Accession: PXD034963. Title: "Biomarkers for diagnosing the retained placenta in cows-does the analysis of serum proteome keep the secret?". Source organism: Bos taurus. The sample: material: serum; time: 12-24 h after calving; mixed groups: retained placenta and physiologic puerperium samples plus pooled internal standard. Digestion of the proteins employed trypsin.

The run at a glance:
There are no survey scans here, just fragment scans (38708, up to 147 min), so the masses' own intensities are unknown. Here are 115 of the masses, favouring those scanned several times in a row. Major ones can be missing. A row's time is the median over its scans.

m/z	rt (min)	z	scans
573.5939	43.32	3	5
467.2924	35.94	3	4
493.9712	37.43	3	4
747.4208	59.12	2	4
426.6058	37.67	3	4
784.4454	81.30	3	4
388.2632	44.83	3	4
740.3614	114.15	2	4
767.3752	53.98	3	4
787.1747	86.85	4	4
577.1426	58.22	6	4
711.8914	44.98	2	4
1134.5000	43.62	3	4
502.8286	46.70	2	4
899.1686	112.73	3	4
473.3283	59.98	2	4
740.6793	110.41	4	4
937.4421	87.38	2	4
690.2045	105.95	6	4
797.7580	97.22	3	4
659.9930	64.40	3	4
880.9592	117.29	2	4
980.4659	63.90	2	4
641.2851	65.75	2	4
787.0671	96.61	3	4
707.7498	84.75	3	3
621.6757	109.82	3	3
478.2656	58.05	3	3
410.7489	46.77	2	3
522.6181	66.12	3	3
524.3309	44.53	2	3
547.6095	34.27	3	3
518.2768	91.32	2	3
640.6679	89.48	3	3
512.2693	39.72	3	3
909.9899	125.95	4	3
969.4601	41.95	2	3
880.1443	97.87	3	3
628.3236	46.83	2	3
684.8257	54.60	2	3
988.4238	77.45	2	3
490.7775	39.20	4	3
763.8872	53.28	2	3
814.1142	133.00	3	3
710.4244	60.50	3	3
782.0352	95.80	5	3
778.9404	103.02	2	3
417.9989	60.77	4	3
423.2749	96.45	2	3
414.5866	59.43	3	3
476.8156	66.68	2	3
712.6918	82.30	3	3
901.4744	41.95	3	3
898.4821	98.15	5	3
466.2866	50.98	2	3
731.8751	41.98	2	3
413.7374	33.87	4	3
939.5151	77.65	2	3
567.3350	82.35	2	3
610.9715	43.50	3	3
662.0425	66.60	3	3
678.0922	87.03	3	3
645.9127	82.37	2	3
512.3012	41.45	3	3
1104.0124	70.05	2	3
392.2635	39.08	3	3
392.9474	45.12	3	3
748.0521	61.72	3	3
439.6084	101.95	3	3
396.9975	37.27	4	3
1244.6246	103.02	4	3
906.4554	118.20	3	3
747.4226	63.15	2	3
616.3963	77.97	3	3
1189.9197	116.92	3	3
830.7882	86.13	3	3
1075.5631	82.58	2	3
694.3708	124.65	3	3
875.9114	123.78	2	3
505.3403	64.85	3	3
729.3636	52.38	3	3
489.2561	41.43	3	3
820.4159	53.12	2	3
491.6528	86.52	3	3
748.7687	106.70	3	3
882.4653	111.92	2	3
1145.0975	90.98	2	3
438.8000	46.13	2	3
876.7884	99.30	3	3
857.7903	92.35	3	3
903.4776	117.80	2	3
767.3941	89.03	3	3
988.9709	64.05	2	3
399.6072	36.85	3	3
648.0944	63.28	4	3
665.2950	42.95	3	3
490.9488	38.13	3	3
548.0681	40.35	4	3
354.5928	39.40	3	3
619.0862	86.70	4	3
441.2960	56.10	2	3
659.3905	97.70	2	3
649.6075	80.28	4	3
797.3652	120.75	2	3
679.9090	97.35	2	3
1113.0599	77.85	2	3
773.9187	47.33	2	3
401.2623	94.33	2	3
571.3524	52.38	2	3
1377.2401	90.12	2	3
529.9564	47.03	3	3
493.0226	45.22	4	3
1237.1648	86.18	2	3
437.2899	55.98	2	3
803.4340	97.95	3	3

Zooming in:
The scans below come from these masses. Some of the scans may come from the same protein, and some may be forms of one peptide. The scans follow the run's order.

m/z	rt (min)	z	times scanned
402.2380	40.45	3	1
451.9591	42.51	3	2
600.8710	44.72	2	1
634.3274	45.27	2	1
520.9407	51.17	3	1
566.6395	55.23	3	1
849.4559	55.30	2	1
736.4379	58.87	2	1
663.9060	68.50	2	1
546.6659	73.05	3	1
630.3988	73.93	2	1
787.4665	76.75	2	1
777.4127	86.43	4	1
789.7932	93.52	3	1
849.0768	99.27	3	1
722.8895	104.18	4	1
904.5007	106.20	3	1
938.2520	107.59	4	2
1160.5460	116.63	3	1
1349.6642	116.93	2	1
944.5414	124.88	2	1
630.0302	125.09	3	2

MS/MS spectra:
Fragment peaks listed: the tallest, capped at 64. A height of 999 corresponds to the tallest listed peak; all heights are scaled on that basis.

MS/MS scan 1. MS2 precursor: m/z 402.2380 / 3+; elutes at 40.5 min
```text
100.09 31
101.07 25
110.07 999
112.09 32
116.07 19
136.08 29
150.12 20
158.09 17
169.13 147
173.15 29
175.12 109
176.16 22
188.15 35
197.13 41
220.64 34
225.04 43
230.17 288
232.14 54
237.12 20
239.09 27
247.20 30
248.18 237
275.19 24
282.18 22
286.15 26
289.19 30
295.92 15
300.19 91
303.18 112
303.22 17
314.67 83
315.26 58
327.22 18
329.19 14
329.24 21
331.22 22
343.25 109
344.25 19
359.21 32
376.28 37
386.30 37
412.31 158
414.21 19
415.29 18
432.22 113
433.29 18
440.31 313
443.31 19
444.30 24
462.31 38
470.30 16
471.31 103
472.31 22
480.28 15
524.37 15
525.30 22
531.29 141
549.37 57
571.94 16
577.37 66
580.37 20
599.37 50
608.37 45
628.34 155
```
Leading candidate: (+229.16)-PLHPVEQR
Confidence in the match: firm
Peaks accounted for:
```text
100.09 31 = none
101.07 25 = imm Q
110.07 999 = imm H
112.09 32 = imm R-NH3
116.07 19 = none
136.08 29 = none
150.12 20 = none
158.09 17 = y1-NH3
169.13 147 = internal-PV-CO
173.15 29 = none
175.12 109 = y1
176.16 22 = none
188.15 35 = none
197.13 41 = internal-PV
220.64 34 = none
225.04 43 = none
230.17 288 = cleaved tag
232.14 54 = none
237.12 20 = none
239.09 27 = none
247.20 30 = none
248.18 237 = none
275.19 24 = none
282.18 22 = none
286.15 26 = y2-NH3
289.19 30 = b3^2
295.92 15 = none
300.19 91 = none
303.18 112 = y2
303.22 17 = none
314.67 83 = y5^2
315.26 58 = none
327.22 18 = b1
329.19 14 = none
329.24 21 = none
331.22 22 = none
343.25 109 = none
344.25 19 = none
359.21 32 = none
376.28 37 = none
386.30 37 = none
412.31 158 = a2
414.21 19 = y3-H2O
415.29 18 = none
432.22 113 = y3
433.29 18 = none
440.31 313 = b2
443.31 19 = none
444.30 24 = none
462.31 38 = none
470.30 16 = none
471.31 103 = none
472.31 22 = none
480.28 15 = none
524.37 15 = none
525.30 22 = none
531.29 141 = y4
549.37 57 = a3
571.94 16 = none
577.37 66 = b3
580.37 20 = none
599.37 50 = none
608.37 45 = none
628.34 155 = y5
```

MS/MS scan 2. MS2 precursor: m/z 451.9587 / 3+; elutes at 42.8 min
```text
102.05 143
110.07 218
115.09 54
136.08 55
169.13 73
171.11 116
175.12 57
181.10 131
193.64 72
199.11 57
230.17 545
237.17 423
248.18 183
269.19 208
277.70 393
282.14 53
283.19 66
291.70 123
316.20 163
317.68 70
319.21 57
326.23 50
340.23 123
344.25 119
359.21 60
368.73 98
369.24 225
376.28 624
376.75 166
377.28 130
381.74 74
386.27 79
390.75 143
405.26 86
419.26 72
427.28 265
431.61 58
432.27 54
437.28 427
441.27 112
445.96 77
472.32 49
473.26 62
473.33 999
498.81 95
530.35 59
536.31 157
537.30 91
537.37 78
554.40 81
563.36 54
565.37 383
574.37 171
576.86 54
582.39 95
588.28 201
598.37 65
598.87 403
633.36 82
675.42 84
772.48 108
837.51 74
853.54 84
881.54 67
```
Leading candidate: (+229.16)-RPVPTTPK(+229.16)
Confidence in the match: firm
Peaks accounted for:
```text
102.05 143 = none
110.07 218 = none
115.09 54 = none
136.08 55 = none
169.13 73 = none
171.11 116 = internal-PT-CO
175.12 57 = none
181.10 131 = internal-PT-H2O
193.64 72 = b1^2
199.11 57 = internal-PT
230.17 545 = cleaved tag
237.17 423 = y2^2
248.18 183 = none
269.19 208 = none
277.70 393 = none
282.14 53 = none
283.19 66 = b3-NH3^2
291.70 123 = b3^2
316.20 163 = none
317.68 70 = none
319.21 57 = none
326.23 50 = none
340.23 123 = b4^2
344.25 119 = none
359.21 60 = none
368.73 98 = none
369.24 225 = none
376.28 624 = y1
376.75 166 = none
377.28 130 = none
381.74 74 = b5-H2O^2
386.27 79 = b1
390.75 143 = b5^2
405.26 86 = none
419.26 72 = none
427.28 265 = none
431.61 58 = none
432.27 54 = b6-H2O^2
437.28 427 = none
441.27 112 = b6^2
445.96 77 = parent-H2O^3
472.32 49 = none
473.26 62 = none
473.33 999 = y2
498.81 95 = none
530.35 59 = none
536.31 157 = none
537.30 91 = none
537.37 78 = none
554.40 81 = a3
563.36 54 = none
565.37 383 = b3-NH3
574.37 171 = y3
576.86 54 = none
582.39 95 = b3
588.28 201 = none
598.37 65 = none
598.87 403 = none
633.36 82 = none
675.42 84 = y4
772.48 108 = y5
837.51 74 = none
853.54 84 = a6
881.54 67 = b6
```

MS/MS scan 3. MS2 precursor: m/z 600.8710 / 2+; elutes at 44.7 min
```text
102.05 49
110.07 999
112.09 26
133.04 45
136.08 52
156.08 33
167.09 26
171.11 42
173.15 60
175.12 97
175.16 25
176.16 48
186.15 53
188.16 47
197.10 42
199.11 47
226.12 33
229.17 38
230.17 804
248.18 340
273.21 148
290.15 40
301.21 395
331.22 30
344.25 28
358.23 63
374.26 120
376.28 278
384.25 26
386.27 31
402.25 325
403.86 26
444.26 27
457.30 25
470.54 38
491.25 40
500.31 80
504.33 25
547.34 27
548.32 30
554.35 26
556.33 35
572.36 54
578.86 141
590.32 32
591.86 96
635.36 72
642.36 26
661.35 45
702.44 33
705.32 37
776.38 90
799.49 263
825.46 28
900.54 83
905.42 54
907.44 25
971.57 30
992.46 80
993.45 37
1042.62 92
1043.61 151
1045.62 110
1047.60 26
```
Leading candidate: (+229.16)-ATPTPQK(+229.16)
Confidence in the match: good
Peaks accounted for:
```text
102.05 49 = none
110.07 999 = none
112.09 26 = none
133.04 45 = none
136.08 52 = none
156.08 33 = none
167.09 26 = none
171.11 42 = none
173.15 60 = none
175.12 97 = none
175.16 25 = none
176.16 48 = none
186.15 53 = none
188.16 47 = none
197.10 42 = none
199.11 47 = none
226.12 33 = none
229.17 38 = none
230.17 804 = cleaved tag
248.18 340 = none
273.21 148 = a1
290.15 40 = none
301.21 395 = b1
331.22 30 = none
344.25 28 = none
358.23 63 = none
374.26 120 = a2
376.28 278 = y1
384.25 26 = b2-H2O
386.27 31 = none
402.25 325 = b2
403.86 26 = none
444.26 27 = none
457.30 25 = none
470.54 38 = none
491.25 40 = none
500.31 80 = none
504.33 25 = y2
547.34 27 = none
548.32 30 = none
554.35 26 = none
556.33 35 = none
572.36 54 = none
578.86 141 = none
590.32 32 = none
591.86 96 = parent-H2O^2
635.36 72 = none
642.36 26 = none
661.35 45 = none
702.44 33 = y4
705.32 37 = none
776.38 90 = none
799.49 263 = y5
825.46 28 = none
900.54 83 = y6
905.42 54 = none
907.44 25 = none
971.57 30 = none
992.46 80 = none
993.45 37 = none
1042.62 92 = none
1043.61 151 = none
1045.62 110 = none
1047.60 26 = none
```

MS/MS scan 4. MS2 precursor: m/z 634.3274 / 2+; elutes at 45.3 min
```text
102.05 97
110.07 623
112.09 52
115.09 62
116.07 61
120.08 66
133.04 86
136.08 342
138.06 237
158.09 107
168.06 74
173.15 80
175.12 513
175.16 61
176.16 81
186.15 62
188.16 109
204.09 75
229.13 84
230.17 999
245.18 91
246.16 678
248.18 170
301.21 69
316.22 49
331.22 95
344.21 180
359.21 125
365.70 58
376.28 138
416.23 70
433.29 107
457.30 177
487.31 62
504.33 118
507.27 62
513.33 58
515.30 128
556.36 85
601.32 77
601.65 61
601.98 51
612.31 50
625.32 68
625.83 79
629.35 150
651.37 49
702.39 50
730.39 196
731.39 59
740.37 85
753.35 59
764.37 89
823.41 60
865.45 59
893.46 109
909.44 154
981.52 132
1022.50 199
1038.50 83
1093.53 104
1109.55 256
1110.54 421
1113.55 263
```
Leading candidate: (+229.16)-EGVNTYEAR
Confidence in the match: firm
Peaks accounted for:
```text
102.05 97 = imm E
110.07 623 = none
112.09 52 = imm R-NH3
115.09 62 = none
116.07 61 = none
120.08 66 = none
133.04 86 = none
136.08 342 = imm Y
138.06 237 = none
158.09 107 = y1-NH3
168.06 74 = none
173.15 80 = none
175.12 513 = y1
175.16 61 = none
176.16 81 = none
186.15 62 = none
188.16 109 = none
204.09 75 = none
229.13 84 = y2-NH3
230.17 999 = cleaved tag
245.18 91 = none
246.16 678 = y2
248.18 170 = none
301.21 69 = none
316.22 49 = none
331.22 95 = a1
344.21 180 = none
359.21 125 = b1
365.70 58 = none
376.28 138 = none
416.23 70 = b2
433.29 107 = none
457.30 177 = none
487.31 62 = a3
504.33 118 = none
507.27 62 = none
513.33 58 = none
515.30 128 = b3
556.36 85 = none
601.32 77 = none
601.65 61 = none
601.98 51 = none
612.31 50 = none
625.32 68 = parent-H2O^2
625.83 79 = none
629.35 150 = b4
651.37 49 = none
702.39 50 = a5
730.39 196 = b5
731.39 59 = none
740.37 85 = none
753.35 59 = y6
764.37 89 = none
823.41 60 = none
865.45 59 = none
893.46 109 = b6
909.44 154 = y8
981.52 132 = none
1022.50 199 = b7
1038.50 83 = none
1093.53 104 = b8
1109.55 256 = none
1110.54 421 = none
1113.55 263 = none
```

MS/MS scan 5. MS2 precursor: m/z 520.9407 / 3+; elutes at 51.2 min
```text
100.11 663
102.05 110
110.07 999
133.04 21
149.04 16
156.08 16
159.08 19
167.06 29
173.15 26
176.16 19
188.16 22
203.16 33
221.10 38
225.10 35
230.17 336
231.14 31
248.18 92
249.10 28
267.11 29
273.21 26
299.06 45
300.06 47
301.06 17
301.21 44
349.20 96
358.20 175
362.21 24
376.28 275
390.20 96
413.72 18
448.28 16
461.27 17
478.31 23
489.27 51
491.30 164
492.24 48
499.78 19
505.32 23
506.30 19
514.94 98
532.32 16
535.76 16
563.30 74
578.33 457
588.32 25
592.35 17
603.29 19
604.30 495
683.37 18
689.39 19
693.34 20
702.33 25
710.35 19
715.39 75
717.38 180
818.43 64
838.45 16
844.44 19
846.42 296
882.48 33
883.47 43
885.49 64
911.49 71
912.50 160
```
Leading candidate: (+229.16)-C(+57.02)VDLEHSDK(+229.16)
Confidence in the match: firm
Peaks accounted for:
```text
100.11 663 = none
102.05 110 = imm E
110.07 999 = imm H
133.04 21 = imm C(cam)
149.04 16 = none
156.08 16 = none
159.08 19 = none
167.06 29 = none
173.15 26 = none
176.16 19 = none
188.16 22 = none
203.16 33 = none
221.10 38 = none
225.10 35 = internal-HS
230.17 336 = cleaved tag
231.14 31 = none
248.18 92 = none
249.10 28 = internal-EH-H2O
267.11 29 = internal-EH
273.21 26 = none
299.06 45 = none
300.06 47 = none
301.06 17 = none
301.21 44 = none
349.20 96 = y4-H2O^2
358.20 175 = y4^2
362.21 24 = a1
376.28 275 = y1
390.20 96 = b1
413.72 18 = y5-H2O^2
448.28 16 = none
461.27 17 = a2
478.31 23 = none
489.27 51 = b2
491.30 164 = y2
492.24 48 = b6^2
499.78 19 = none
505.32 23 = none
506.30 19 = none
514.94 98 = parent-H2O^3
532.32 16 = none
535.76 16 = b7^2
563.30 74 = none
578.33 457 = y3
588.32 25 = none
592.35 17 = none
603.29 19 = none
604.30 495 = b3
683.37 18 = none
689.39 19 = none
693.34 20 = none
702.33 25 = none
710.35 19 = none
715.39 75 = y4
717.38 180 = b4
818.43 64 = a5
838.45 16 = none
844.44 19 = y5
846.42 296 = b5
882.48 33 = none
883.47 43 = none
885.49 64 = none
911.49 71 = none
912.50 160 = none
```

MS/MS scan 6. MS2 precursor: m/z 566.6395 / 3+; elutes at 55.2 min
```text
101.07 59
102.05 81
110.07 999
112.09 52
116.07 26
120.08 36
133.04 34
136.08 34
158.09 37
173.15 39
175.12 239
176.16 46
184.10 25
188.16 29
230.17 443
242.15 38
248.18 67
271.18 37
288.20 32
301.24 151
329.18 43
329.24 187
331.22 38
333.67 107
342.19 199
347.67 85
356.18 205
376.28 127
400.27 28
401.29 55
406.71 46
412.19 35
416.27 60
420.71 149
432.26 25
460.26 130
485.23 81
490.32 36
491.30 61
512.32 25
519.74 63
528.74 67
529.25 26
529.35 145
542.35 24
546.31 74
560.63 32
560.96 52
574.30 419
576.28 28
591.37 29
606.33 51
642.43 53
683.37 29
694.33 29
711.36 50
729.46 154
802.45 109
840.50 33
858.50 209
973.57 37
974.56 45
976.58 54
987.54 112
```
Leading candidate: (+229.16)-TENHEESIQILR
Confidence in the match: firm
Peaks accounted for:
```text
101.07 59 = imm Q
102.05 81 = imm E
110.07 999 = imm H
112.09 52 = imm R-NH3
116.07 26 = none
120.08 36 = none
133.04 34 = none
136.08 34 = none
158.09 37 = y1-NH3
173.15 39 = none
175.12 239 = y1
176.16 46 = none
184.10 25 = none
188.16 29 = none
230.17 443 = cleaved tag
242.15 38 = internal-IQ
248.18 67 = none
271.18 37 = y2-NH3
288.20 32 = y2
301.24 151 = none
329.18 43 = internal-SIQ
329.24 187 = none
331.22 38 = b1
333.67 107 = none
342.19 199 = none
347.67 85 = b4-NH3^2
356.18 205 = b4^2
376.28 127 = none
400.27 28 = none
401.29 55 = y3
406.71 46 = none
412.19 35 = b5-NH3^2
416.27 60 = none
420.71 149 = b5^2
432.26 25 = a2
460.26 130 = b2
485.23 81 = b6^2
490.32 36 = none
491.30 61 = none
512.32 25 = y4-NH3
519.74 63 = b7-H2O^2
528.74 67 = b7^2
529.25 26 = none
529.35 145 = y4
542.35 24 = none
546.31 74 = a3
560.63 32 = parent-H2O^3
560.96 52 = parent-NH3^3
574.30 419 = b3
576.28 28 = b8-H2O^2
591.37 29 = none
606.33 51 = none
642.43 53 = y5
683.37 29 = a4
694.33 29 = b4-NH3
711.36 50 = b4
729.46 154 = y6
802.45 109 = none
840.50 33 = y7-H2O
858.50 209 = y7
973.57 37 = none
974.56 45 = none
976.58 54 = none
987.54 112 = y8
```

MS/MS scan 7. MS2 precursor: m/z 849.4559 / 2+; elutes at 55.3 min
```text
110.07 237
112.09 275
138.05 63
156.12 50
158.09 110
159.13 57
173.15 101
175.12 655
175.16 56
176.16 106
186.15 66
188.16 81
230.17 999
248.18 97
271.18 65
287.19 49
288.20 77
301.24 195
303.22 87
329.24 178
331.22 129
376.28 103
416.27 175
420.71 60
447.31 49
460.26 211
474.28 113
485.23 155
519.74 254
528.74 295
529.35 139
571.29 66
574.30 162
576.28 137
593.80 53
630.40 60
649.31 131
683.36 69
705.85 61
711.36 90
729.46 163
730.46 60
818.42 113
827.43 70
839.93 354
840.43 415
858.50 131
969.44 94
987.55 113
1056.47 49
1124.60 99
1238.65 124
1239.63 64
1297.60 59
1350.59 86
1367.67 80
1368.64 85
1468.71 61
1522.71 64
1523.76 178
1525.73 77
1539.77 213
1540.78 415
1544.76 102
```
The same neutral mass as scan 6, at another charge and at about the same time. Recurring here: that scan's b6^2, b7^2, y1, y2, y4, y6, y7 and y8.
Leading candidate: (+229.16)-TENHEESIQILR
Confidence in the match: firm
Peaks accounted for:
```text
110.07 237 = imm H
112.09 275 = imm R-NH3
138.05 63 = none
156.12 50 = none
158.09 110 = y1-NH3
159.13 57 = none
173.15 101 = none
175.12 655 = y1
175.16 56 = none
176.16 106 = none
186.15 66 = none
188.16 81 = none
230.17 999 = cleaved tag
248.18 97 = none
271.18 65 = y2-NH3
287.19 49 = none
288.20 77 = y2
301.24 195 = none
303.22 87 = a1
329.24 178 = none
331.22 129 = b1
376.28 103 = none
416.27 175 = none
420.71 60 = none
447.31 49 = none
460.26 211 = b2
474.28 113 = none
485.23 155 = b6^2
519.74 254 = b7-H2O^2
528.74 295 = b7^2
529.35 139 = y4
571.29 66 = none
574.30 162 = b3
576.28 137 = b8-H2O^2
593.80 53 = none
630.40 60 = none
649.31 131 = b9^2
683.36 69 = none
705.85 61 = b10^2
711.36 90 = b4
729.46 163 = y6
730.46 60 = none
818.42 113 = none
827.43 70 = none
839.93 354 = none
840.43 415 = none
858.50 131 = y7
969.44 94 = b6
987.55 113 = y8
1056.47 49 = b7
1124.60 99 = y9
1238.65 124 = y10
1239.63 64 = none
1297.60 59 = none
1350.59 86 = none
1367.67 80 = y11
1368.64 85 = none
1468.71 61 = none
1522.71 64 = none
1523.76 178 = none
1525.73 77 = none
1539.77 213 = none
1540.78 415 = none
1544.76 102 = none
```

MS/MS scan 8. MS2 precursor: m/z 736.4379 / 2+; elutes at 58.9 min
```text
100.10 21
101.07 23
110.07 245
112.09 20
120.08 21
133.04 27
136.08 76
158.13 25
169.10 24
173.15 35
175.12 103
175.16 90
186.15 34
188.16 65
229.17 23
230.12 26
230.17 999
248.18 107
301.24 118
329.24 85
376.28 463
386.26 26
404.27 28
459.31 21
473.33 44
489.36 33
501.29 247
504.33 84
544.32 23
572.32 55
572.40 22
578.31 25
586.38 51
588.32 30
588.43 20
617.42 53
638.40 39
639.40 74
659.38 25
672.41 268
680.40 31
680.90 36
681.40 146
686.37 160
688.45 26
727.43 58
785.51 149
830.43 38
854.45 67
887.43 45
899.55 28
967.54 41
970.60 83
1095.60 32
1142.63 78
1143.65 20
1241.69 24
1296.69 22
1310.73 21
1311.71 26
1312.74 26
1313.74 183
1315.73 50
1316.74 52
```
Leading candidate: (+229.16)-VGDANPALQK(+229.16) as its M+1 isotope
Confidence in the match: firm
Peaks accounted for:
```text
100.10 21 = none
101.07 23 = imm Q
110.07 245 = none
112.09 20 = none
120.08 21 = none
133.04 27 = none
136.08 76 = none
158.13 25 = none
169.10 24 = none
173.15 35 = none
175.12 103 = none
175.16 90 = none
186.15 34 = none
188.16 65 = none
229.17 23 = none
230.12 26 = none
230.17 999 = cleaved tag
248.18 107 = none
301.24 118 = a1
329.24 85 = b1
376.28 463 = y1
386.26 26 = b2
404.27 28 = none
459.31 21 = none
473.33 44 = none
489.36 33 = none
501.29 247 = b3
504.33 84 = y2
544.32 23 = none
572.32 55 = b4
572.40 22 = none
578.31 25 = none
586.38 51 = none
588.32 30 = none
588.43 20 = none
617.42 53 = y3
638.40 39 = none
639.40 74 = none
659.38 25 = none
672.41 268 = none
680.40 31 = none
680.90 36 = none
681.40 146 = none
686.37 160 = b5
688.45 26 = y4
727.43 58 = parent-NH3^2
785.51 149 = y5
830.43 38 = none
854.45 67 = b7
887.43 45 = none
899.55 28 = y6
967.54 41 = b8
970.60 83 = y7
1095.60 32 = b9
1142.63 78 = y9
1143.65 20 = none
1241.69 24 = none
1296.69 22 = none
1310.73 21 = none
1311.71 26 = none
1312.74 26 = none
1313.74 183 = none
1315.73 50 = none
1316.74 52 = none
```

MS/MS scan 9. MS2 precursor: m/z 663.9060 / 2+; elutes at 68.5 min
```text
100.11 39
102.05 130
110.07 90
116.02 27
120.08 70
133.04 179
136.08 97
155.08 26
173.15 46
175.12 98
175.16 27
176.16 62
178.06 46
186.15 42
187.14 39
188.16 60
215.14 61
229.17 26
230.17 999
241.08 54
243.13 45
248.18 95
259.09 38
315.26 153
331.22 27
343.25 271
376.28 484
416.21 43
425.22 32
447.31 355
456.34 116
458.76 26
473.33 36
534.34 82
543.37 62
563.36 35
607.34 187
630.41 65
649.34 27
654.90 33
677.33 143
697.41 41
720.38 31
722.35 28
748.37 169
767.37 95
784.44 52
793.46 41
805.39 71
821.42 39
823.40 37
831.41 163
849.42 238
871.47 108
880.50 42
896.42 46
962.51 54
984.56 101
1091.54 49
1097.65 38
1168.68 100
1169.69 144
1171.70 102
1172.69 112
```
Leading candidate: (+229.16)-LLSSYSAK(+229.16)
Confidence in the match: firm
Peaks accounted for:
```text
100.11 39 = none
102.05 130 = none
110.07 90 = none
116.02 27 = none
120.08 70 = none
133.04 179 = none
136.08 97 = imm Y
155.08 26 = none
173.15 46 = none
175.12 98 = none
175.16 27 = none
176.16 62 = none
178.06 46 = none
186.15 42 = none
187.14 39 = none
188.16 60 = none
215.14 61 = none
229.17 26 = none
230.17 999 = cleaved tag
241.08 54 = none
243.13 45 = none
248.18 95 = none
259.09 38 = none
315.26 153 = a1
331.22 27 = none
343.25 271 = b1
376.28 484 = y1
416.21 43 = none
425.22 32 = none
447.31 355 = y2
456.34 116 = b2
458.76 26 = none
473.33 36 = none
534.34 82 = y3
543.37 62 = b3
563.36 35 = none
607.34 187 = none
630.41 65 = b4
649.34 27 = none
654.90 33 = parent-H2O^2
677.33 143 = none
697.41 41 = y4
720.38 31 = none
722.35 28 = none
748.37 169 = none
767.37 95 = none
784.44 52 = y5
793.46 41 = b5
805.39 71 = none
821.42 39 = none
823.40 37 = none
831.41 163 = none
849.42 238 = none
871.47 108 = y6
880.50 42 = b6
896.42 46 = none
962.51 54 = none
984.56 101 = y7
1091.54 49 = none
1097.65 38 = none
1168.68 100 = none
1169.69 144 = none
1171.70 102 = none
1172.69 112 = none
```

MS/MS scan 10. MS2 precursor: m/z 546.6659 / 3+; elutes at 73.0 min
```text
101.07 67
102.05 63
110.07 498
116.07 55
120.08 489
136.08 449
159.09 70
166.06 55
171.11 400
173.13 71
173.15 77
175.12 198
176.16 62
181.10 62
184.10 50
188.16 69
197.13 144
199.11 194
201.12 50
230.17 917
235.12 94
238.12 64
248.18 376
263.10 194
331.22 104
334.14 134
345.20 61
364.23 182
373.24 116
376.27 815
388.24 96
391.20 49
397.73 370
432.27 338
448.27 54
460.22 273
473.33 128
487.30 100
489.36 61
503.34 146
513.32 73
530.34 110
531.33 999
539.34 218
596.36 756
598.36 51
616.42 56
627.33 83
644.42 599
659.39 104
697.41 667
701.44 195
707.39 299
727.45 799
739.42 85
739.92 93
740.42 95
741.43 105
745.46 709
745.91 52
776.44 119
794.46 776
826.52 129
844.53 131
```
Leading candidate: (+229.16)-TTVITVPTGYK(+229.16)
Confidence in the match: firm
Peaks accounted for:
```text
101.07 67 = none
102.05 63 = none
110.07 498 = none
116.07 55 = none
120.08 489 = none
136.08 449 = imm Y
159.09 70 = none
166.06 55 = none
171.11 400 = internal-PT-CO
173.13 71 = internal-TV-CO
173.15 77 = none
175.12 198 = none
176.16 62 = none
181.10 62 = internal-PT-H2O
184.10 50 = none
188.16 69 = none
197.13 144 = internal-VP
199.11 194 = internal-PT
201.12 50 = internal-TV
230.17 917 = cleaved tag
235.12 94 = none
238.12 64 = none
248.18 376 = none
263.10 194 = none
331.22 104 = b1
334.14 134 = none
345.20 61 = none
364.23 182 = none
373.24 116 = none
376.27 815 = y1
388.24 96 = none
391.20 49 = none
397.73 370 = y5^2
432.27 338 = b2
448.27 54 = none
460.22 273 = none
473.33 128 = none
487.30 100 = none
489.36 61 = none
503.34 146 = a3
513.32 73 = b3-H2O
530.34 110 = none
531.33 999 = b3
539.34 218 = y2
596.36 756 = y3
598.36 51 = none
616.42 56 = a4
627.33 83 = none
644.42 599 = b4
659.39 104 = none
697.41 667 = y4
701.44 195 = none
707.39 299 = none
727.45 799 = b5-H2O
739.42 85 = none
739.92 93 = none
740.42 95 = none
741.43 105 = none
745.46 709 = b5
745.91 52 = none
776.44 119 = y5-H2O
794.46 776 = y5
826.52 129 = b6-H2O
844.53 131 = b6
```

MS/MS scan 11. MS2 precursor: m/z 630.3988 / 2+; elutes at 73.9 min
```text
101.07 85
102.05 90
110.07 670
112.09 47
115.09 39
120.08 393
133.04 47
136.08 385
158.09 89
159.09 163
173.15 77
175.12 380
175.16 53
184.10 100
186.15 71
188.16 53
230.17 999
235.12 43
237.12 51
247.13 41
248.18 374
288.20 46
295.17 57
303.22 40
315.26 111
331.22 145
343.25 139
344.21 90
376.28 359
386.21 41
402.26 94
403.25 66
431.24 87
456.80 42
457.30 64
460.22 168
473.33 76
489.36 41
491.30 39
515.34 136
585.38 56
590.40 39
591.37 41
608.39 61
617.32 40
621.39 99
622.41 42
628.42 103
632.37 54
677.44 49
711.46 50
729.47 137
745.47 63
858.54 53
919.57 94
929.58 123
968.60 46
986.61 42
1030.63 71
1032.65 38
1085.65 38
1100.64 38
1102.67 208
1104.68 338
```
Leading candidate: (+229.16)-TAILTISGVR
Confidence in the match: firm
Peaks accounted for:
```text
101.07 85 = none
102.05 90 = none
110.07 670 = none
112.09 47 = imm R-NH3
115.09 39 = none
120.08 393 = none
133.04 47 = none
136.08 385 = none
158.09 89 = y1-NH3
159.09 163 = none
173.15 77 = none
175.12 380 = y1
175.16 53 = none
184.10 100 = none
186.15 71 = none
188.16 53 = none
230.17 999 = cleaved tag
235.12 43 = none
237.12 51 = none
247.13 41 = none
248.18 374 = none
288.20 46 = none
295.17 57 = none
303.22 40 = a1
315.26 111 = none
331.22 145 = b1
343.25 139 = none
344.21 90 = none
376.28 359 = none
386.21 41 = none
402.26 94 = b2
403.25 66 = none
431.24 87 = none
456.80 42 = none
457.30 64 = none
460.22 168 = none
473.33 76 = none
489.36 41 = none
491.30 39 = none
515.34 136 = b3
585.38 56 = none
590.40 39 = none
591.37 41 = none
608.39 61 = none
617.32 40 = none
621.39 99 = parent-H2O^2
622.41 42 = none
628.42 103 = b4
632.37 54 = y6
677.44 49 = none
711.46 50 = b5-H2O
729.47 137 = b5
745.47 63 = none
858.54 53 = y8
919.57 94 = none
929.58 123 = b7
968.60 46 = b8-H2O
986.61 42 = b8
1030.63 71 = none
1032.65 38 = none
1085.65 38 = none
1100.64 38 = none
1102.67 208 = none
1104.68 338 = none
```

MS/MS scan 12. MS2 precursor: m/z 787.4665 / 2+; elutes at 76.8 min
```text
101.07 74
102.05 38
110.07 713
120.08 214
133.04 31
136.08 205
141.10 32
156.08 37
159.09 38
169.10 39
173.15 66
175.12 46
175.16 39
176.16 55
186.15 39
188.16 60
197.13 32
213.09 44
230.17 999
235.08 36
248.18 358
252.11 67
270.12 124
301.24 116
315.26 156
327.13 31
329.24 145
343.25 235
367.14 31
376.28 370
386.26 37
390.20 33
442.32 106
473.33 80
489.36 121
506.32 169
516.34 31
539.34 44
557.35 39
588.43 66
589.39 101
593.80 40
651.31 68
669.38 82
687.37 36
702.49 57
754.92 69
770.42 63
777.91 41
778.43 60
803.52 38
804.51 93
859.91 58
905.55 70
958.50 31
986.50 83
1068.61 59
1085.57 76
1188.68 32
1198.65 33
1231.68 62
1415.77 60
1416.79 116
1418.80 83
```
Leading candidate: (+229.16)-LYYTSEVIK(+229.16)
Confidence in the match: firm
Peaks accounted for:
```text
101.07 74 = none
102.05 38 = imm E
110.07 713 = none
120.08 214 = none
133.04 31 = none
136.08 205 = imm Y
141.10 32 = none
156.08 37 = none
159.09 38 = none
169.10 39 = none
173.15 66 = none
175.12 46 = none
175.16 39 = none
176.16 55 = none
186.15 39 = none
188.16 60 = none
197.13 32 = none
213.09 44 = none
230.17 999 = cleaved tag
235.08 36 = none
248.18 358 = none
252.11 67 = none
270.12 124 = none
301.24 116 = none
315.26 156 = a1
327.13 31 = none
329.24 145 = none
343.25 235 = b1
367.14 31 = none
376.28 370 = y1
386.26 37 = none
390.20 33 = none
442.32 106 = none
473.33 80 = none
489.36 121 = y2
506.32 169 = b2
516.34 31 = none
539.34 44 = none
557.35 39 = none
588.43 66 = y3
589.39 101 = none
593.80 40 = none
651.31 68 = none
669.38 82 = b3
687.37 36 = none
702.49 57 = none
754.92 69 = none
770.42 63 = b4
777.91 41 = none
778.43 60 = none
803.52 38 = none
804.51 93 = y5
859.91 58 = none
905.55 70 = y6
958.50 31 = a6
986.50 83 = b6
1068.61 59 = y7
1085.57 76 = b7
1188.68 32 = none
1198.65 33 = b8
1231.68 62 = y8
1415.77 60 = none
1416.79 116 = none
1418.80 83 = none
```

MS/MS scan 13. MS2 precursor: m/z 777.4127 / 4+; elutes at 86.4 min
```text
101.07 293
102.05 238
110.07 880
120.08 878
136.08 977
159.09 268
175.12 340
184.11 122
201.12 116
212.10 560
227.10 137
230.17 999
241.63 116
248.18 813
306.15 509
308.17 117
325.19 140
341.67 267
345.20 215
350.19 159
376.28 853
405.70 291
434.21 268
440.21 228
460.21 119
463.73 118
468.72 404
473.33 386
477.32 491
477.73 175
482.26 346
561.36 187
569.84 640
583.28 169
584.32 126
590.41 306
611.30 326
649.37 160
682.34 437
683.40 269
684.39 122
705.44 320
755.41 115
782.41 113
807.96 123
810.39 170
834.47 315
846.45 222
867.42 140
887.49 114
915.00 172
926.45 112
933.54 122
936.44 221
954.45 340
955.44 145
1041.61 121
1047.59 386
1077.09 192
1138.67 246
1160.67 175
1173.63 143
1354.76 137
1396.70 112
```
Leading candidate: (+229.16)-DHEAQGSPNIDVFLGHINVEDITK(+229.16)
Confidence in the match: firm
Peaks accounted for:
```text
101.07 293 = imm Q
102.05 238 = imm E
110.07 880 = imm H
120.08 878 = imm F
136.08 977 = none
159.09 268 = none
175.12 340 = none
184.11 122 = internal-PN-CO
201.12 116 = none
212.10 560 = internal-PN
227.10 137 = none
230.17 999 = cleaved tag
241.63 116 = b2^2
248.18 813 = none
306.15 509 = b3^2
308.17 117 = internal-LGH
325.19 140 = internal-PNI
341.67 267 = b4^2
345.20 215 = b1
350.19 159 = none
376.28 853 = y1
405.70 291 = b5^2
434.21 268 = b6^2
440.21 228 = internal-PNID
460.21 119 = none
463.73 118 = none
468.72 404 = b7-H2O^2
473.33 386 = none
477.32 491 = y2
477.73 175 = b7^2
482.26 346 = b2
561.36 187 = none
569.84 640 = none
583.28 169 = b9^2
584.32 126 = none
590.41 306 = y3
611.30 326 = b3
649.37 160 = y9^2
682.34 437 = b4
683.40 269 = none
684.39 122 = none
705.44 320 = y4
755.41 115 = none
782.41 113 = none
807.96 123 = y12^2
810.39 170 = b5
834.47 315 = y5
846.45 222 = none
867.42 140 = b6
887.49 114 = none
915.00 172 = y14^2
926.45 112 = a7
933.54 122 = y6
936.44 221 = b7-H2O
954.45 340 = b7
955.44 145 = none
1041.61 121 = none
1047.59 386 = y7
1077.09 192 = y17^2
1138.67 246 = none
1160.67 175 = y8
1173.63 143 = none
1354.76 137 = y10
1396.70 112 = none
```

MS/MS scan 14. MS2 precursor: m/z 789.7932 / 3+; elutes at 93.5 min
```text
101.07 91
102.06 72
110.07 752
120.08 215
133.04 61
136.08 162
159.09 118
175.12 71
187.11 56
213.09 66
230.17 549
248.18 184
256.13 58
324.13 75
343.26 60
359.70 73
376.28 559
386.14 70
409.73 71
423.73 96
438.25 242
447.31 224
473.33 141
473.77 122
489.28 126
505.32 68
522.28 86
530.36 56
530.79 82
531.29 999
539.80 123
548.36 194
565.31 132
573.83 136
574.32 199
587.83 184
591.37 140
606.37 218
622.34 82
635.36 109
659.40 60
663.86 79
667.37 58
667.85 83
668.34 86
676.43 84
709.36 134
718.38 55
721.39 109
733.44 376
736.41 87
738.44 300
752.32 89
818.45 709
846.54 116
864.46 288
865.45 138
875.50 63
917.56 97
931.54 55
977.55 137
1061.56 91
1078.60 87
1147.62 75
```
Leading candidate: (+229.16)-YELTQLTSVSVALGQTAK(+229.16)
Confidence in the match: firm
Peaks accounted for:
```text
101.07 91 = imm Q
102.06 72 = imm E
110.07 752 = none
120.08 215 = none
133.04 61 = none
136.08 162 = imm Y
159.09 118 = none
175.12 71 = none
187.11 56 = none
213.09 66 = none
230.17 549 = cleaved tag
248.18 184 = none
256.13 58 = none
324.13 75 = none
343.26 60 = none
359.70 73 = none
376.28 559 = y1
386.14 70 = none
409.73 71 = none
423.73 96 = none
438.25 242 = none
447.31 224 = y2
473.33 141 = none
473.77 122 = none
489.28 126 = none
505.32 68 = none
522.28 86 = b2
530.36 56 = none
530.79 82 = none
531.29 999 = none
539.80 123 = none
548.36 194 = y3
565.31 132 = none
573.83 136 = none
574.32 199 = none
587.83 184 = none
591.37 140 = none
606.37 218 = none
622.34 82 = none
635.36 109 = b3
659.40 60 = none
663.86 79 = none
667.37 58 = none
667.85 83 = none
668.34 86 = none
676.43 84 = none
709.36 134 = none
718.38 55 = none
721.39 109 = none
733.44 376 = y5
736.41 87 = b4
738.44 300 = none
752.32 89 = none
818.45 709 = none
846.54 116 = none
864.46 288 = b5
865.45 138 = none
875.50 63 = none
917.56 97 = y7
931.54 55 = none
977.55 137 = b6
1061.56 91 = none
1078.60 87 = b7
1147.62 75 = b8-H2O
```

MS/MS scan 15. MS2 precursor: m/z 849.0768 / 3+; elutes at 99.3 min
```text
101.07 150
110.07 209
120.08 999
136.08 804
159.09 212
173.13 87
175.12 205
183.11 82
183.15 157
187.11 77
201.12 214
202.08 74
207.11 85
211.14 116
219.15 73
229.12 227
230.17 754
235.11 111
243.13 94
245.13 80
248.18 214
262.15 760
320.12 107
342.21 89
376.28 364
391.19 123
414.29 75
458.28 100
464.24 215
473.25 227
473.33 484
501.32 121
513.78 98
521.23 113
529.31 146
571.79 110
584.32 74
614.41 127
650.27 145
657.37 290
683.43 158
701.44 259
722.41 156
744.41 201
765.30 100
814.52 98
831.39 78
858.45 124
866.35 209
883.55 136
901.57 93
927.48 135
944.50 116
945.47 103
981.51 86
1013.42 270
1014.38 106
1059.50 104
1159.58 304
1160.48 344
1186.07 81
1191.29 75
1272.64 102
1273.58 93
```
Leading candidate: (+229.16)-IDAQSNSVDLLFFTDESGDSR
Confidence in the match: firm
Peaks accounted for:
```text
101.07 150 = imm Q
110.07 209 = none
120.08 999 = imm F
136.08 804 = none
159.09 212 = none
173.13 87 = none
175.12 205 = y1
183.11 82 = none
183.15 157 = none
187.11 77 = internal-SV
201.12 214 = internal-DL-CO
202.08 74 = internal-SN
207.11 85 = none
211.14 116 = none
219.15 73 = none
229.12 227 = internal-DL
230.17 754 = cleaved tag
235.11 111 = none
243.13 94 = none
245.13 80 = y2-NH3
248.18 214 = none
262.15 760 = y2
320.12 107 = none
342.21 89 = none
376.28 364 = none
391.19 123 = none
414.29 75 = none
458.28 100 = b2
464.24 215 = none
473.25 227 = none
473.33 484 = none
501.32 121 = a3
513.78 98 = none
521.23 113 = y5
529.31 146 = b3
571.79 110 = none
584.32 74 = none
614.41 127 = none
650.27 145 = y6
657.37 290 = b4
683.43 158 = none
701.44 259 = none
722.41 156 = none
744.41 201 = b5
765.30 100 = y7
814.52 98 = none
831.39 78 = none
858.45 124 = b6
866.35 209 = y8
883.55 136 = none
901.57 93 = none
927.48 135 = b7-H2O
944.50 116 = none
945.47 103 = b7
981.51 86 = none
1013.42 270 = y9
1014.38 106 = none
1059.50 104 = none
1159.58 304 = b9
1160.48 344 = y10
1186.07 81 = none
1191.29 75 = none
1272.64 102 = b10
1273.58 93 = y11
```

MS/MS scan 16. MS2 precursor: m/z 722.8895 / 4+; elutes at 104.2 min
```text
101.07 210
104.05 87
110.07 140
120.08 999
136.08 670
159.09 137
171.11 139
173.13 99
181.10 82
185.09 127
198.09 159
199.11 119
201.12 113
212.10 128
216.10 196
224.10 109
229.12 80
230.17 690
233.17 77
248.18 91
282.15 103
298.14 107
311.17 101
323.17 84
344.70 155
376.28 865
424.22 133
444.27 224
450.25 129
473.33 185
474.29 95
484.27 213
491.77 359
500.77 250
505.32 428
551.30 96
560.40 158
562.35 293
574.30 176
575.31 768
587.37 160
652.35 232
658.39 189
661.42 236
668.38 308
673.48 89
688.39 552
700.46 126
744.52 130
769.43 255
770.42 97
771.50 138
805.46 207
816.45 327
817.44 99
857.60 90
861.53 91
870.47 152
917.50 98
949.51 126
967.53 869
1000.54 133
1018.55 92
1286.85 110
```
Leading candidate: (+229.16)-DVMLQTTFLDSINTLPTTYEK(+229.16)
Confidence in the match: firm
Peaks accounted for:
```text
101.07 210 = imm Q
104.05 87 = imm M
110.07 140 = none
120.08 999 = imm F
136.08 670 = imm Y
159.09 137 = none
171.11 139 = internal-PT-CO
173.13 99 = internal-SI-CO
181.10 82 = internal-PT-H2O
185.09 127 = none
198.09 159 = internal-NT-H2O
199.11 119 = internal-PT
201.12 113 = internal-SI
212.10 128 = none
216.10 196 = internal-NT
224.10 109 = none
229.12 80 = internal-LD
230.17 690 = cleaved tag
233.17 77 = none
248.18 91 = none
282.15 103 = none
298.14 107 = none
311.17 101 = none
323.17 84 = none
344.70 155 = none
376.28 865 = y1
424.22 133 = none
444.27 224 = b2
450.25 129 = none
473.33 185 = none
474.29 95 = none
484.27 213 = y6^2
491.77 359 = none
500.77 250 = none
505.32 428 = y2
551.30 96 = none
560.40 158 = none
562.35 293 = none
574.30 176 = none
575.31 768 = b3
587.37 160 = none
652.35 232 = none
658.39 189 = none
661.42 236 = none
668.38 308 = y3
673.48 89 = none
688.39 552 = b4
700.46 126 = none
744.52 130 = none
769.43 255 = y4
770.42 97 = none
771.50 138 = none
805.46 207 = none
816.45 327 = b5
817.44 99 = none
857.60 90 = none
861.53 91 = none
870.47 152 = y5
917.50 98 = b6
949.51 126 = y6-H2O
967.53 869 = y6
1000.54 133 = b7-H2O
1018.55 92 = b7
1286.85 110 = none
```

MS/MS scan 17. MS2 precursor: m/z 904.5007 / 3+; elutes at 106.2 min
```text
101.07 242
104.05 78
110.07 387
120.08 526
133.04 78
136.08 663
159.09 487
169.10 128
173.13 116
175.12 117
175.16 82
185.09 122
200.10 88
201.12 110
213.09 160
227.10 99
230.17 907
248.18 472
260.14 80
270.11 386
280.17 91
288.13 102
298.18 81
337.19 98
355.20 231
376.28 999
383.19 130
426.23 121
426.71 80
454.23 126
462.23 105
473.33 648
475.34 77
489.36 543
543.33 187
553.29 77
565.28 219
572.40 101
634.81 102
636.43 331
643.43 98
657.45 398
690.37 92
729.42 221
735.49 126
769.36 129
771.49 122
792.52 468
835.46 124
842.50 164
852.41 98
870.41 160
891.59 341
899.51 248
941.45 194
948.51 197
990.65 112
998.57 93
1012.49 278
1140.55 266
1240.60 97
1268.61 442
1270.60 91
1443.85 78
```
Leading candidate: (+229.16)-YGDFGTAAQQPDGLAVVGVFLK(+229.16)
Confidence in the match: firm
Peaks accounted for:
```text
101.07 242 = imm Q
104.05 78 = none
110.07 387 = none
120.08 526 = imm F
133.04 78 = none
136.08 663 = imm Y
159.09 487 = none
169.10 128 = none
173.13 116 = none
175.12 117 = none
175.16 82 = none
185.09 122 = internal-PD-CO
200.10 88 = internal-AQ
201.12 110 = none
213.09 160 = internal-PD
227.10 99 = none
230.17 907 = cleaved tag
248.18 472 = none
260.14 80 = none
270.11 386 = internal-PDG
280.17 91 = none
288.13 102 = none
298.18 81 = none
337.19 98 = none
355.20 231 = none
376.28 999 = y1
383.19 130 = internal-PDGL
426.23 121 = none
426.71 80 = none
454.23 126 = internal-PDGLA
462.23 105 = none
473.33 648 = none
475.34 77 = none
489.36 543 = y2
543.33 187 = none
553.29 77 = internal-PDGLAV
565.28 219 = b3
572.40 101 = none
634.81 102 = none
636.43 331 = y3
643.43 98 = none
657.45 398 = none
690.37 92 = none
729.42 221 = none
735.49 126 = y4
769.36 129 = b5
771.49 122 = none
792.52 468 = y5
835.46 124 = none
842.50 164 = none
852.41 98 = b6-H2O
870.41 160 = b6
891.59 341 = y6
899.51 248 = none
941.45 194 = b7
948.51 197 = none
990.65 112 = y7
998.57 93 = none
1012.49 278 = b8
1140.55 266 = b9
1240.60 97 = none
1268.61 442 = b10
1270.60 91 = none
1443.85 78 = y12
```

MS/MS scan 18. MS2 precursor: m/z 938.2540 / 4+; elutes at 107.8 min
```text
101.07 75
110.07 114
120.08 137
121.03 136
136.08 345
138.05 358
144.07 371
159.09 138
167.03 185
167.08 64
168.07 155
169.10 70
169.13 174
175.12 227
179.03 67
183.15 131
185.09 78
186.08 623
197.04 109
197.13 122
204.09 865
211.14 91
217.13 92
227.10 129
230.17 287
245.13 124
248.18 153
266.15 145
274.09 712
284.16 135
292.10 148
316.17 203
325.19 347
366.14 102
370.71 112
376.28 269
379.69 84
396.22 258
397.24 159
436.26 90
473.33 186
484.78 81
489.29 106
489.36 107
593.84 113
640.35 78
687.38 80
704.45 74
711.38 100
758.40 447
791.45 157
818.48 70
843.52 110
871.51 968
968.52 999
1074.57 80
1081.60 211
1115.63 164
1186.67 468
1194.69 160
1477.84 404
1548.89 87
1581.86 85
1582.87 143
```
Leading candidate: not identified

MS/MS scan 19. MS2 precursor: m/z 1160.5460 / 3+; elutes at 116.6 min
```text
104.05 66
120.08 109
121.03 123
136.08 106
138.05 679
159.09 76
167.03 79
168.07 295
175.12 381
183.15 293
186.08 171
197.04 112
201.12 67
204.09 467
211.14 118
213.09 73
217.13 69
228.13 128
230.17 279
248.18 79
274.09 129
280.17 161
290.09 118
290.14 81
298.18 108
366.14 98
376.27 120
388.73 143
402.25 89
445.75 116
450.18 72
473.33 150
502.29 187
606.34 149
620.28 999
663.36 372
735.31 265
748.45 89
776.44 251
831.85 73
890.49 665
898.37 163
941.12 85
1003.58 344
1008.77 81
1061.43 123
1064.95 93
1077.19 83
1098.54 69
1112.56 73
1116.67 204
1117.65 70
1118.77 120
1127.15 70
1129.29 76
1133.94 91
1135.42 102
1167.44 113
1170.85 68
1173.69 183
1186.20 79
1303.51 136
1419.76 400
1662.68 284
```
Leading candidate: (+229.16)-TAGFGINILGMDPLSTPFDNQYYN(+0.98)GLC(+57.02)DR
Confidence in the match: good
Peaks accounted for:
```text
104.05 66 = imm M
120.08 109 = imm F
121.03 123 = none
136.08 106 = imm Y
138.05 679 = none
159.09 76 = none
167.03 79 = none
168.07 295 = none
175.12 381 = y1
183.15 293 = internal-PL-CO
186.08 171 = none
197.04 112 = none
201.12 67 = internal-LS
204.09 467 = none
211.14 118 = internal-PL
213.09 73 = internal-DP
217.13 69 = none
228.13 128 = internal-IN
230.17 279 = cleaved tag
248.18 79 = none
274.09 129 = none
280.17 161 = internal-PLS-H2O
290.09 118 = none
290.14 81 = y2
298.18 108 = internal-PLS
366.14 98 = none
376.27 120 = none
388.73 143 = none
402.25 89 = b2
445.75 116 = none
450.18 72 = y3
473.33 150 = none
502.29 187 = none
606.34 149 = b4
620.28 999 = y5
663.36 372 = b5
735.31 265 = y6
748.45 89 = none
776.44 251 = b6
831.85 73 = y13^2
890.49 665 = b7
898.37 163 = y7
941.12 85 = none
1003.58 344 = b8
1008.77 81 = none
1061.43 123 = y8
1064.95 93 = none
1077.19 83 = none
1098.54 69 = none
1112.56 73 = none
1116.67 204 = b9
1117.65 70 = none
1118.77 120 = none
1127.15 70 = none
1129.29 76 = none
1133.94 91 = none
1135.42 102 = none
1167.44 113 = none
1170.85 68 = none
1173.69 183 = b10
1186.20 79 = none
1303.51 136 = none
1419.76 400 = b12
1662.68 284 = y13
```

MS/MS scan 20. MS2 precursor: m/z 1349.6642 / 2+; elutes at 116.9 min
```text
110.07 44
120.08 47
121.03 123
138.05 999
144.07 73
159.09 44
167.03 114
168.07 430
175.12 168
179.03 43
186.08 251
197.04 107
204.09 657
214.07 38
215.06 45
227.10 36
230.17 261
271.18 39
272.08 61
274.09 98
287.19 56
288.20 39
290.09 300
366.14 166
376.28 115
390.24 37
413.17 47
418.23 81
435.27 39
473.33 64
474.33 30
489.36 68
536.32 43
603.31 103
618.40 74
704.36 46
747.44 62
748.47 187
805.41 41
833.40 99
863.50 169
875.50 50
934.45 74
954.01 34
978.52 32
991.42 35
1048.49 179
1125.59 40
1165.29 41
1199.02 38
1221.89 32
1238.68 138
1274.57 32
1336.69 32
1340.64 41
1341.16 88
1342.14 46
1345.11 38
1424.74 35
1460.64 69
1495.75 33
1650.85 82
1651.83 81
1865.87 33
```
Leading candidate: (+229.16)-GMGQTETNPEADLFDDVITFIR
Confidence in the match: firm
Peaks accounted for:
```text
110.07 44 = none
120.08 47 = imm F
121.03 123 = none
138.05 999 = none
144.07 73 = none
159.09 44 = none
167.03 114 = none
168.07 430 = none
175.12 168 = y1
179.03 43 = none
186.08 251 = none
197.04 107 = none
204.09 657 = none
214.07 38 = none
215.06 45 = none
227.10 36 = none
230.17 261 = cleaved tag
271.18 39 = y2-NH3
272.08 61 = none
274.09 98 = none
287.19 56 = b1
288.20 39 = y2
290.09 300 = none
366.14 166 = none
376.28 115 = none
390.24 37 = a2
413.17 47 = internal-PEAD
418.23 81 = b2
435.27 39 = y3
473.33 64 = none
474.33 30 = none
489.36 68 = none
536.32 43 = y4
603.31 103 = b4
618.40 74 = none
704.36 46 = b5
747.44 62 = none
748.47 187 = y6
805.41 41 = a6
833.40 99 = b6
863.50 169 = y7
875.50 50 = none
934.45 74 = b7
954.01 34 = none
978.52 32 = y8
991.42 35 = none
1048.49 179 = b8
1125.59 40 = y9
1165.29 41 = none
1199.02 38 = none
1221.89 32 = none
1238.68 138 = y10
1274.57 32 = b10
1336.69 32 = y11-NH3
1340.64 41 = parent-H2O^2
1341.16 88 = parent-NH3^2
1342.14 46 = none
1345.11 38 = none
1424.74 35 = y12
1460.64 69 = b12
1495.75 33 = none
1650.85 82 = y14
1651.83 81 = none
1865.87 33 = none
```

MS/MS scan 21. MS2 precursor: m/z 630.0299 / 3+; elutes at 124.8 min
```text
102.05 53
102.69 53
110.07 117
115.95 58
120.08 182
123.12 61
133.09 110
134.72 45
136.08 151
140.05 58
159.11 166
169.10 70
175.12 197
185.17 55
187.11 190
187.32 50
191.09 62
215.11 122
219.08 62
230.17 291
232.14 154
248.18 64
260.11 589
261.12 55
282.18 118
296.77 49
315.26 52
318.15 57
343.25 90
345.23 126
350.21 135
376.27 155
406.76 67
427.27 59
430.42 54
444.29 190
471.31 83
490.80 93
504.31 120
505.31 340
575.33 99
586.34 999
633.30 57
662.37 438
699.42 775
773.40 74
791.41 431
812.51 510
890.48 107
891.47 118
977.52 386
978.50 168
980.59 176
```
Leading candidate: (+229.16)-LQDILVSVESMVIGR
Confidence in the match: firm
Peaks accounted for:
```text
102.05 53 = imm E
102.69 53 = none
110.07 117 = none
115.95 58 = none
120.08 182 = none
123.12 61 = none
133.09 110 = none
134.72 45 = none
136.08 151 = none
140.05 58 = none
159.11 166 = internal-VS-CO
169.10 70 = internal-VS-H2O
175.12 197 = y1
185.17 55 = none
187.11 190 = internal-VS
187.32 50 = none
191.09 62 = internal-SM-CO
215.11 122 = y2-NH3
219.08 62 = internal-SM
230.17 291 = cleaved tag
232.14 154 = y2
248.18 64 = none
260.11 589 = none
261.12 55 = none
282.18 118 = none
296.77 49 = none
315.26 52 = a1
318.15 57 = internal-SMV
343.25 90 = b1
345.23 126 = y3
350.21 135 = none
376.27 155 = none
406.76 67 = none
427.27 59 = y4-NH3
430.42 54 = none
444.29 190 = y4
471.31 83 = b2
490.80 93 = none
504.31 120 = none
505.31 340 = none
575.33 99 = y5
586.34 999 = b3
633.30 57 = none
662.37 438 = y6
699.42 775 = b4
773.40 74 = y7-H2O
791.41 431 = y7
812.51 510 = b5
890.48 107 = y8
891.47 118 = none
977.52 386 = y9
978.50 168 = none
980.59 176 = b7-H2O
```

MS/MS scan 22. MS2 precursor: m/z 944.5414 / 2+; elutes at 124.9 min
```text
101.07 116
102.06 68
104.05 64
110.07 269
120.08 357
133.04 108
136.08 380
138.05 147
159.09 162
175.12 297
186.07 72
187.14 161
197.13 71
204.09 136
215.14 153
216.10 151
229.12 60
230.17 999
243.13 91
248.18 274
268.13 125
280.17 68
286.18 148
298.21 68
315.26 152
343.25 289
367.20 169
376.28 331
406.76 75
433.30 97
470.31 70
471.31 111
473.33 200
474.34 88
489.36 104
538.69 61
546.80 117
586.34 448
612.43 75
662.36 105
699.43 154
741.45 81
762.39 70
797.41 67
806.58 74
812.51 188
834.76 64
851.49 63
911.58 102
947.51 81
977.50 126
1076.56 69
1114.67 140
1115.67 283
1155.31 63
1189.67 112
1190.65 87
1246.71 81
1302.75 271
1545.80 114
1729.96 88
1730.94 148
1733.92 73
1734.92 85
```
Same neutral mass as scan 21, in a different charge state and at about the same time. Recurring here: scan 21's b1, b2, b3, b4, b5, y1, y6 and y9.
Leading candidate: (+229.16)-LQDILVSVESMVIGR
Confidence in the match: firm
Peaks accounted for:
```text
101.07 116 = imm Q
102.06 68 = imm E
104.05 64 = imm M
110.07 269 = none
120.08 357 = none
133.04 108 = none
136.08 380 = none
138.05 147 = none
159.09 162 = none
175.12 297 = y1
186.07 72 = none
187.14 161 = none
197.13 71 = none
204.09 136 = none
215.14 153 = none
216.10 151 = none
229.12 60 = none
230.17 999 = cleaved tag
243.13 91 = none
248.18 274 = none
268.13 125 = none
280.17 68 = none
286.18 148 = internal-VSV
298.21 68 = none
315.26 152 = a1
343.25 289 = b1
367.20 169 = none
376.28 331 = none
406.76 75 = none
433.30 97 = none
470.31 70 = none
471.31 111 = b2
473.33 200 = none
474.34 88 = none
489.36 104 = none
538.69 61 = none
546.80 117 = none
586.34 448 = b3
612.43 75 = none
662.36 105 = y6
699.43 154 = b4
741.45 81 = none
762.39 70 = none
797.41 67 = none
806.58 74 = none
812.51 188 = b5
834.76 64 = none
851.49 63 = none
911.58 102 = b6
947.51 81 = none
977.50 126 = y9
1076.56 69 = y10
1114.67 140 = none
1115.67 283 = none
1155.31 63 = none
1189.67 112 = y11
1190.65 87 = none
1246.71 81 = none
1302.75 271 = y12
1545.80 114 = y14
1729.96 88 = none
1730.94 148 = none
1733.92 73 = none
1734.92 85 = none
```

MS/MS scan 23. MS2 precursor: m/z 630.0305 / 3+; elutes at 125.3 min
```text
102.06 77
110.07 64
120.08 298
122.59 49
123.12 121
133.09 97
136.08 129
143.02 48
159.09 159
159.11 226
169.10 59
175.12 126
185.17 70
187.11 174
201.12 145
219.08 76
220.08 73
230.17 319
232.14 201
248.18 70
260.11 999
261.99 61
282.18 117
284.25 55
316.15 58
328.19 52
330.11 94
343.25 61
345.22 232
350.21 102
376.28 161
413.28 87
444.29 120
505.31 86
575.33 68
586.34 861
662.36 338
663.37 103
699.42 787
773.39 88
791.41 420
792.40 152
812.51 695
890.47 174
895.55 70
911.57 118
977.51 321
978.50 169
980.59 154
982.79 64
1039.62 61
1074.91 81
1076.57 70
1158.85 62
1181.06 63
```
Same neutral mass as scan 22, at another charge and at about the same time. The peaks in common include scan 22's b3, b4, b5, b6, y1, y6, y9 and y10.
Leading candidate: (+229.16)-LQDILVSVESMVIGR
Confidence in the match: firm
Peaks accounted for:
```text
102.06 77 = imm E
110.07 64 = none
120.08 298 = none
122.59 49 = none
123.12 121 = none
133.09 97 = none
136.08 129 = none
143.02 48 = none
159.09 159 = none
159.11 226 = internal-VS-CO
169.10 59 = internal-VS-H2O
175.12 126 = y1
185.17 70 = none
187.11 174 = internal-VS
201.12 145 = none
219.08 76 = internal-SM
220.08 73 = none
230.17 319 = cleaved tag
232.14 201 = y2
248.18 70 = none
260.11 999 = none
261.99 61 = none
282.18 117 = none
284.25 55 = none
316.15 58 = internal-SVE
328.19 52 = y3-NH3
330.11 94 = none
343.25 61 = b1
345.22 232 = y3
350.21 102 = none
376.28 161 = none
413.28 87 = internal-ILVS
444.29 120 = y4
505.31 86 = none
575.33 68 = y5
586.34 861 = b3
662.36 338 = y6
663.37 103 = none
699.42 787 = b4
773.39 88 = y7-H2O
791.41 420 = y7
792.40 152 = none
812.51 695 = b5
890.47 174 = y8
895.55 70 = none
911.57 118 = b6
977.51 321 = y9
978.50 169 = none
980.59 154 = b7-H2O
982.79 64 = none
1039.62 61 = none
1074.91 81 = none
1076.57 70 = y10
1158.85 62 = none
1181.06 63 = none
```

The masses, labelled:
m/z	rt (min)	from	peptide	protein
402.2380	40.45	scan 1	(+229.16)-PLHPVEQR	C1R
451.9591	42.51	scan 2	(+229.16)-RPVPTTPK(+229.16)	Ig-like domain-containing protein (A0A3Q1LPG0)
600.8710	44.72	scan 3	(+229.16)-ATPTPQK(+229.16)	C1R
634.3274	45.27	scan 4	(+229.16)-EGVNTYEAR	C1R
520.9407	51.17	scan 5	(+229.16)-C(+57.02)VDLEHSDK(+229.16)	C9
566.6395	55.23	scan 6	(+229.16)-TENHEESIQILR	C9
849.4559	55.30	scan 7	(+229.16)-TENHEESIQILR	C9
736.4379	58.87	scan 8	(+229.16)-VGDANPALQK(+229.16) as its M+1 isotope	CA2
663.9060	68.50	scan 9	(+229.16)-LLSSYSAK(+229.16)	C9
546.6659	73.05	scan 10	(+229.16)-TTVITVPTGYK(+229.16)	C1R
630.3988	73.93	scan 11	(+229.16)-TAILTISGVR	Ig-like domain-containing protein (A0ABI0P604)
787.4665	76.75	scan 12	(+229.16)-LYYTSEVIK(+229.16)	C1R
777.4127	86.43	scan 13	(+229.16)-DHEAQGSPNIDVFLGHINVEDITK(+229.16)	C1R
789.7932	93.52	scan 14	(+229.16)-YELTQLTSVSVALGQTAK(+229.16)	Ig-like domain-containing protein (A0ABI0P604)
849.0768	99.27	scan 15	(+229.16)-IDAQSNSVDLLFFTDESGDSR	C1R
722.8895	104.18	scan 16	(+229.16)-DVMLQTTFLDSINTLPTTYEK(+229.16)	C9
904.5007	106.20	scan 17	(+229.16)-YGDFGTAAQQPDGLAVVGVFLK(+229.16)	CA2
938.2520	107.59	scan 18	unknown	-
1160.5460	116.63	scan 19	(+229.16)-TAGFGINILGMDPLSTPFDNQYYN(+0.98)GLC(+57.02)DR	C9
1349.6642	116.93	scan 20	(+229.16)-GMGQTETNPEADLFDDVITFIR	C9
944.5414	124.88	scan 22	(+229.16)-LQDILVSVESMVIGR	PROS1
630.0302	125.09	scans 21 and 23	(+229.16)-LQDILVSVESMVIGR	PROS1

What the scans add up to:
- Scans 1, 3, 4, 10, 12, 13 and 15: 7 peptides of Complement C1r subcomponent (C1R, A0A3Q1MGP1). These scans cover residues 32-38, 59-69, 290-310, 314-322, 407-415, 468-475 and 522-545 of its 719 residues.
- Scans 5, 6, 7, 9, 16, 19 and 20: 6 peptides of Complement component C9 (C9, Q3MHN2). These scans cover residues 153-181, 212-223, 252-260, 287-294, 317-337 and 413-434 of its 548 residues.
- Scans 8 and 17: 2 peptides of Carbonic anhydrase 2 (CA2, P00921). These scans cover residues 127-158 of its 260 residues.
- Scans 11 and 14: 2 peptides of Ig-like domain-containing protein (A0ABI0P604). These scans cover residues 21-38 and 88-97 of its 128 residues.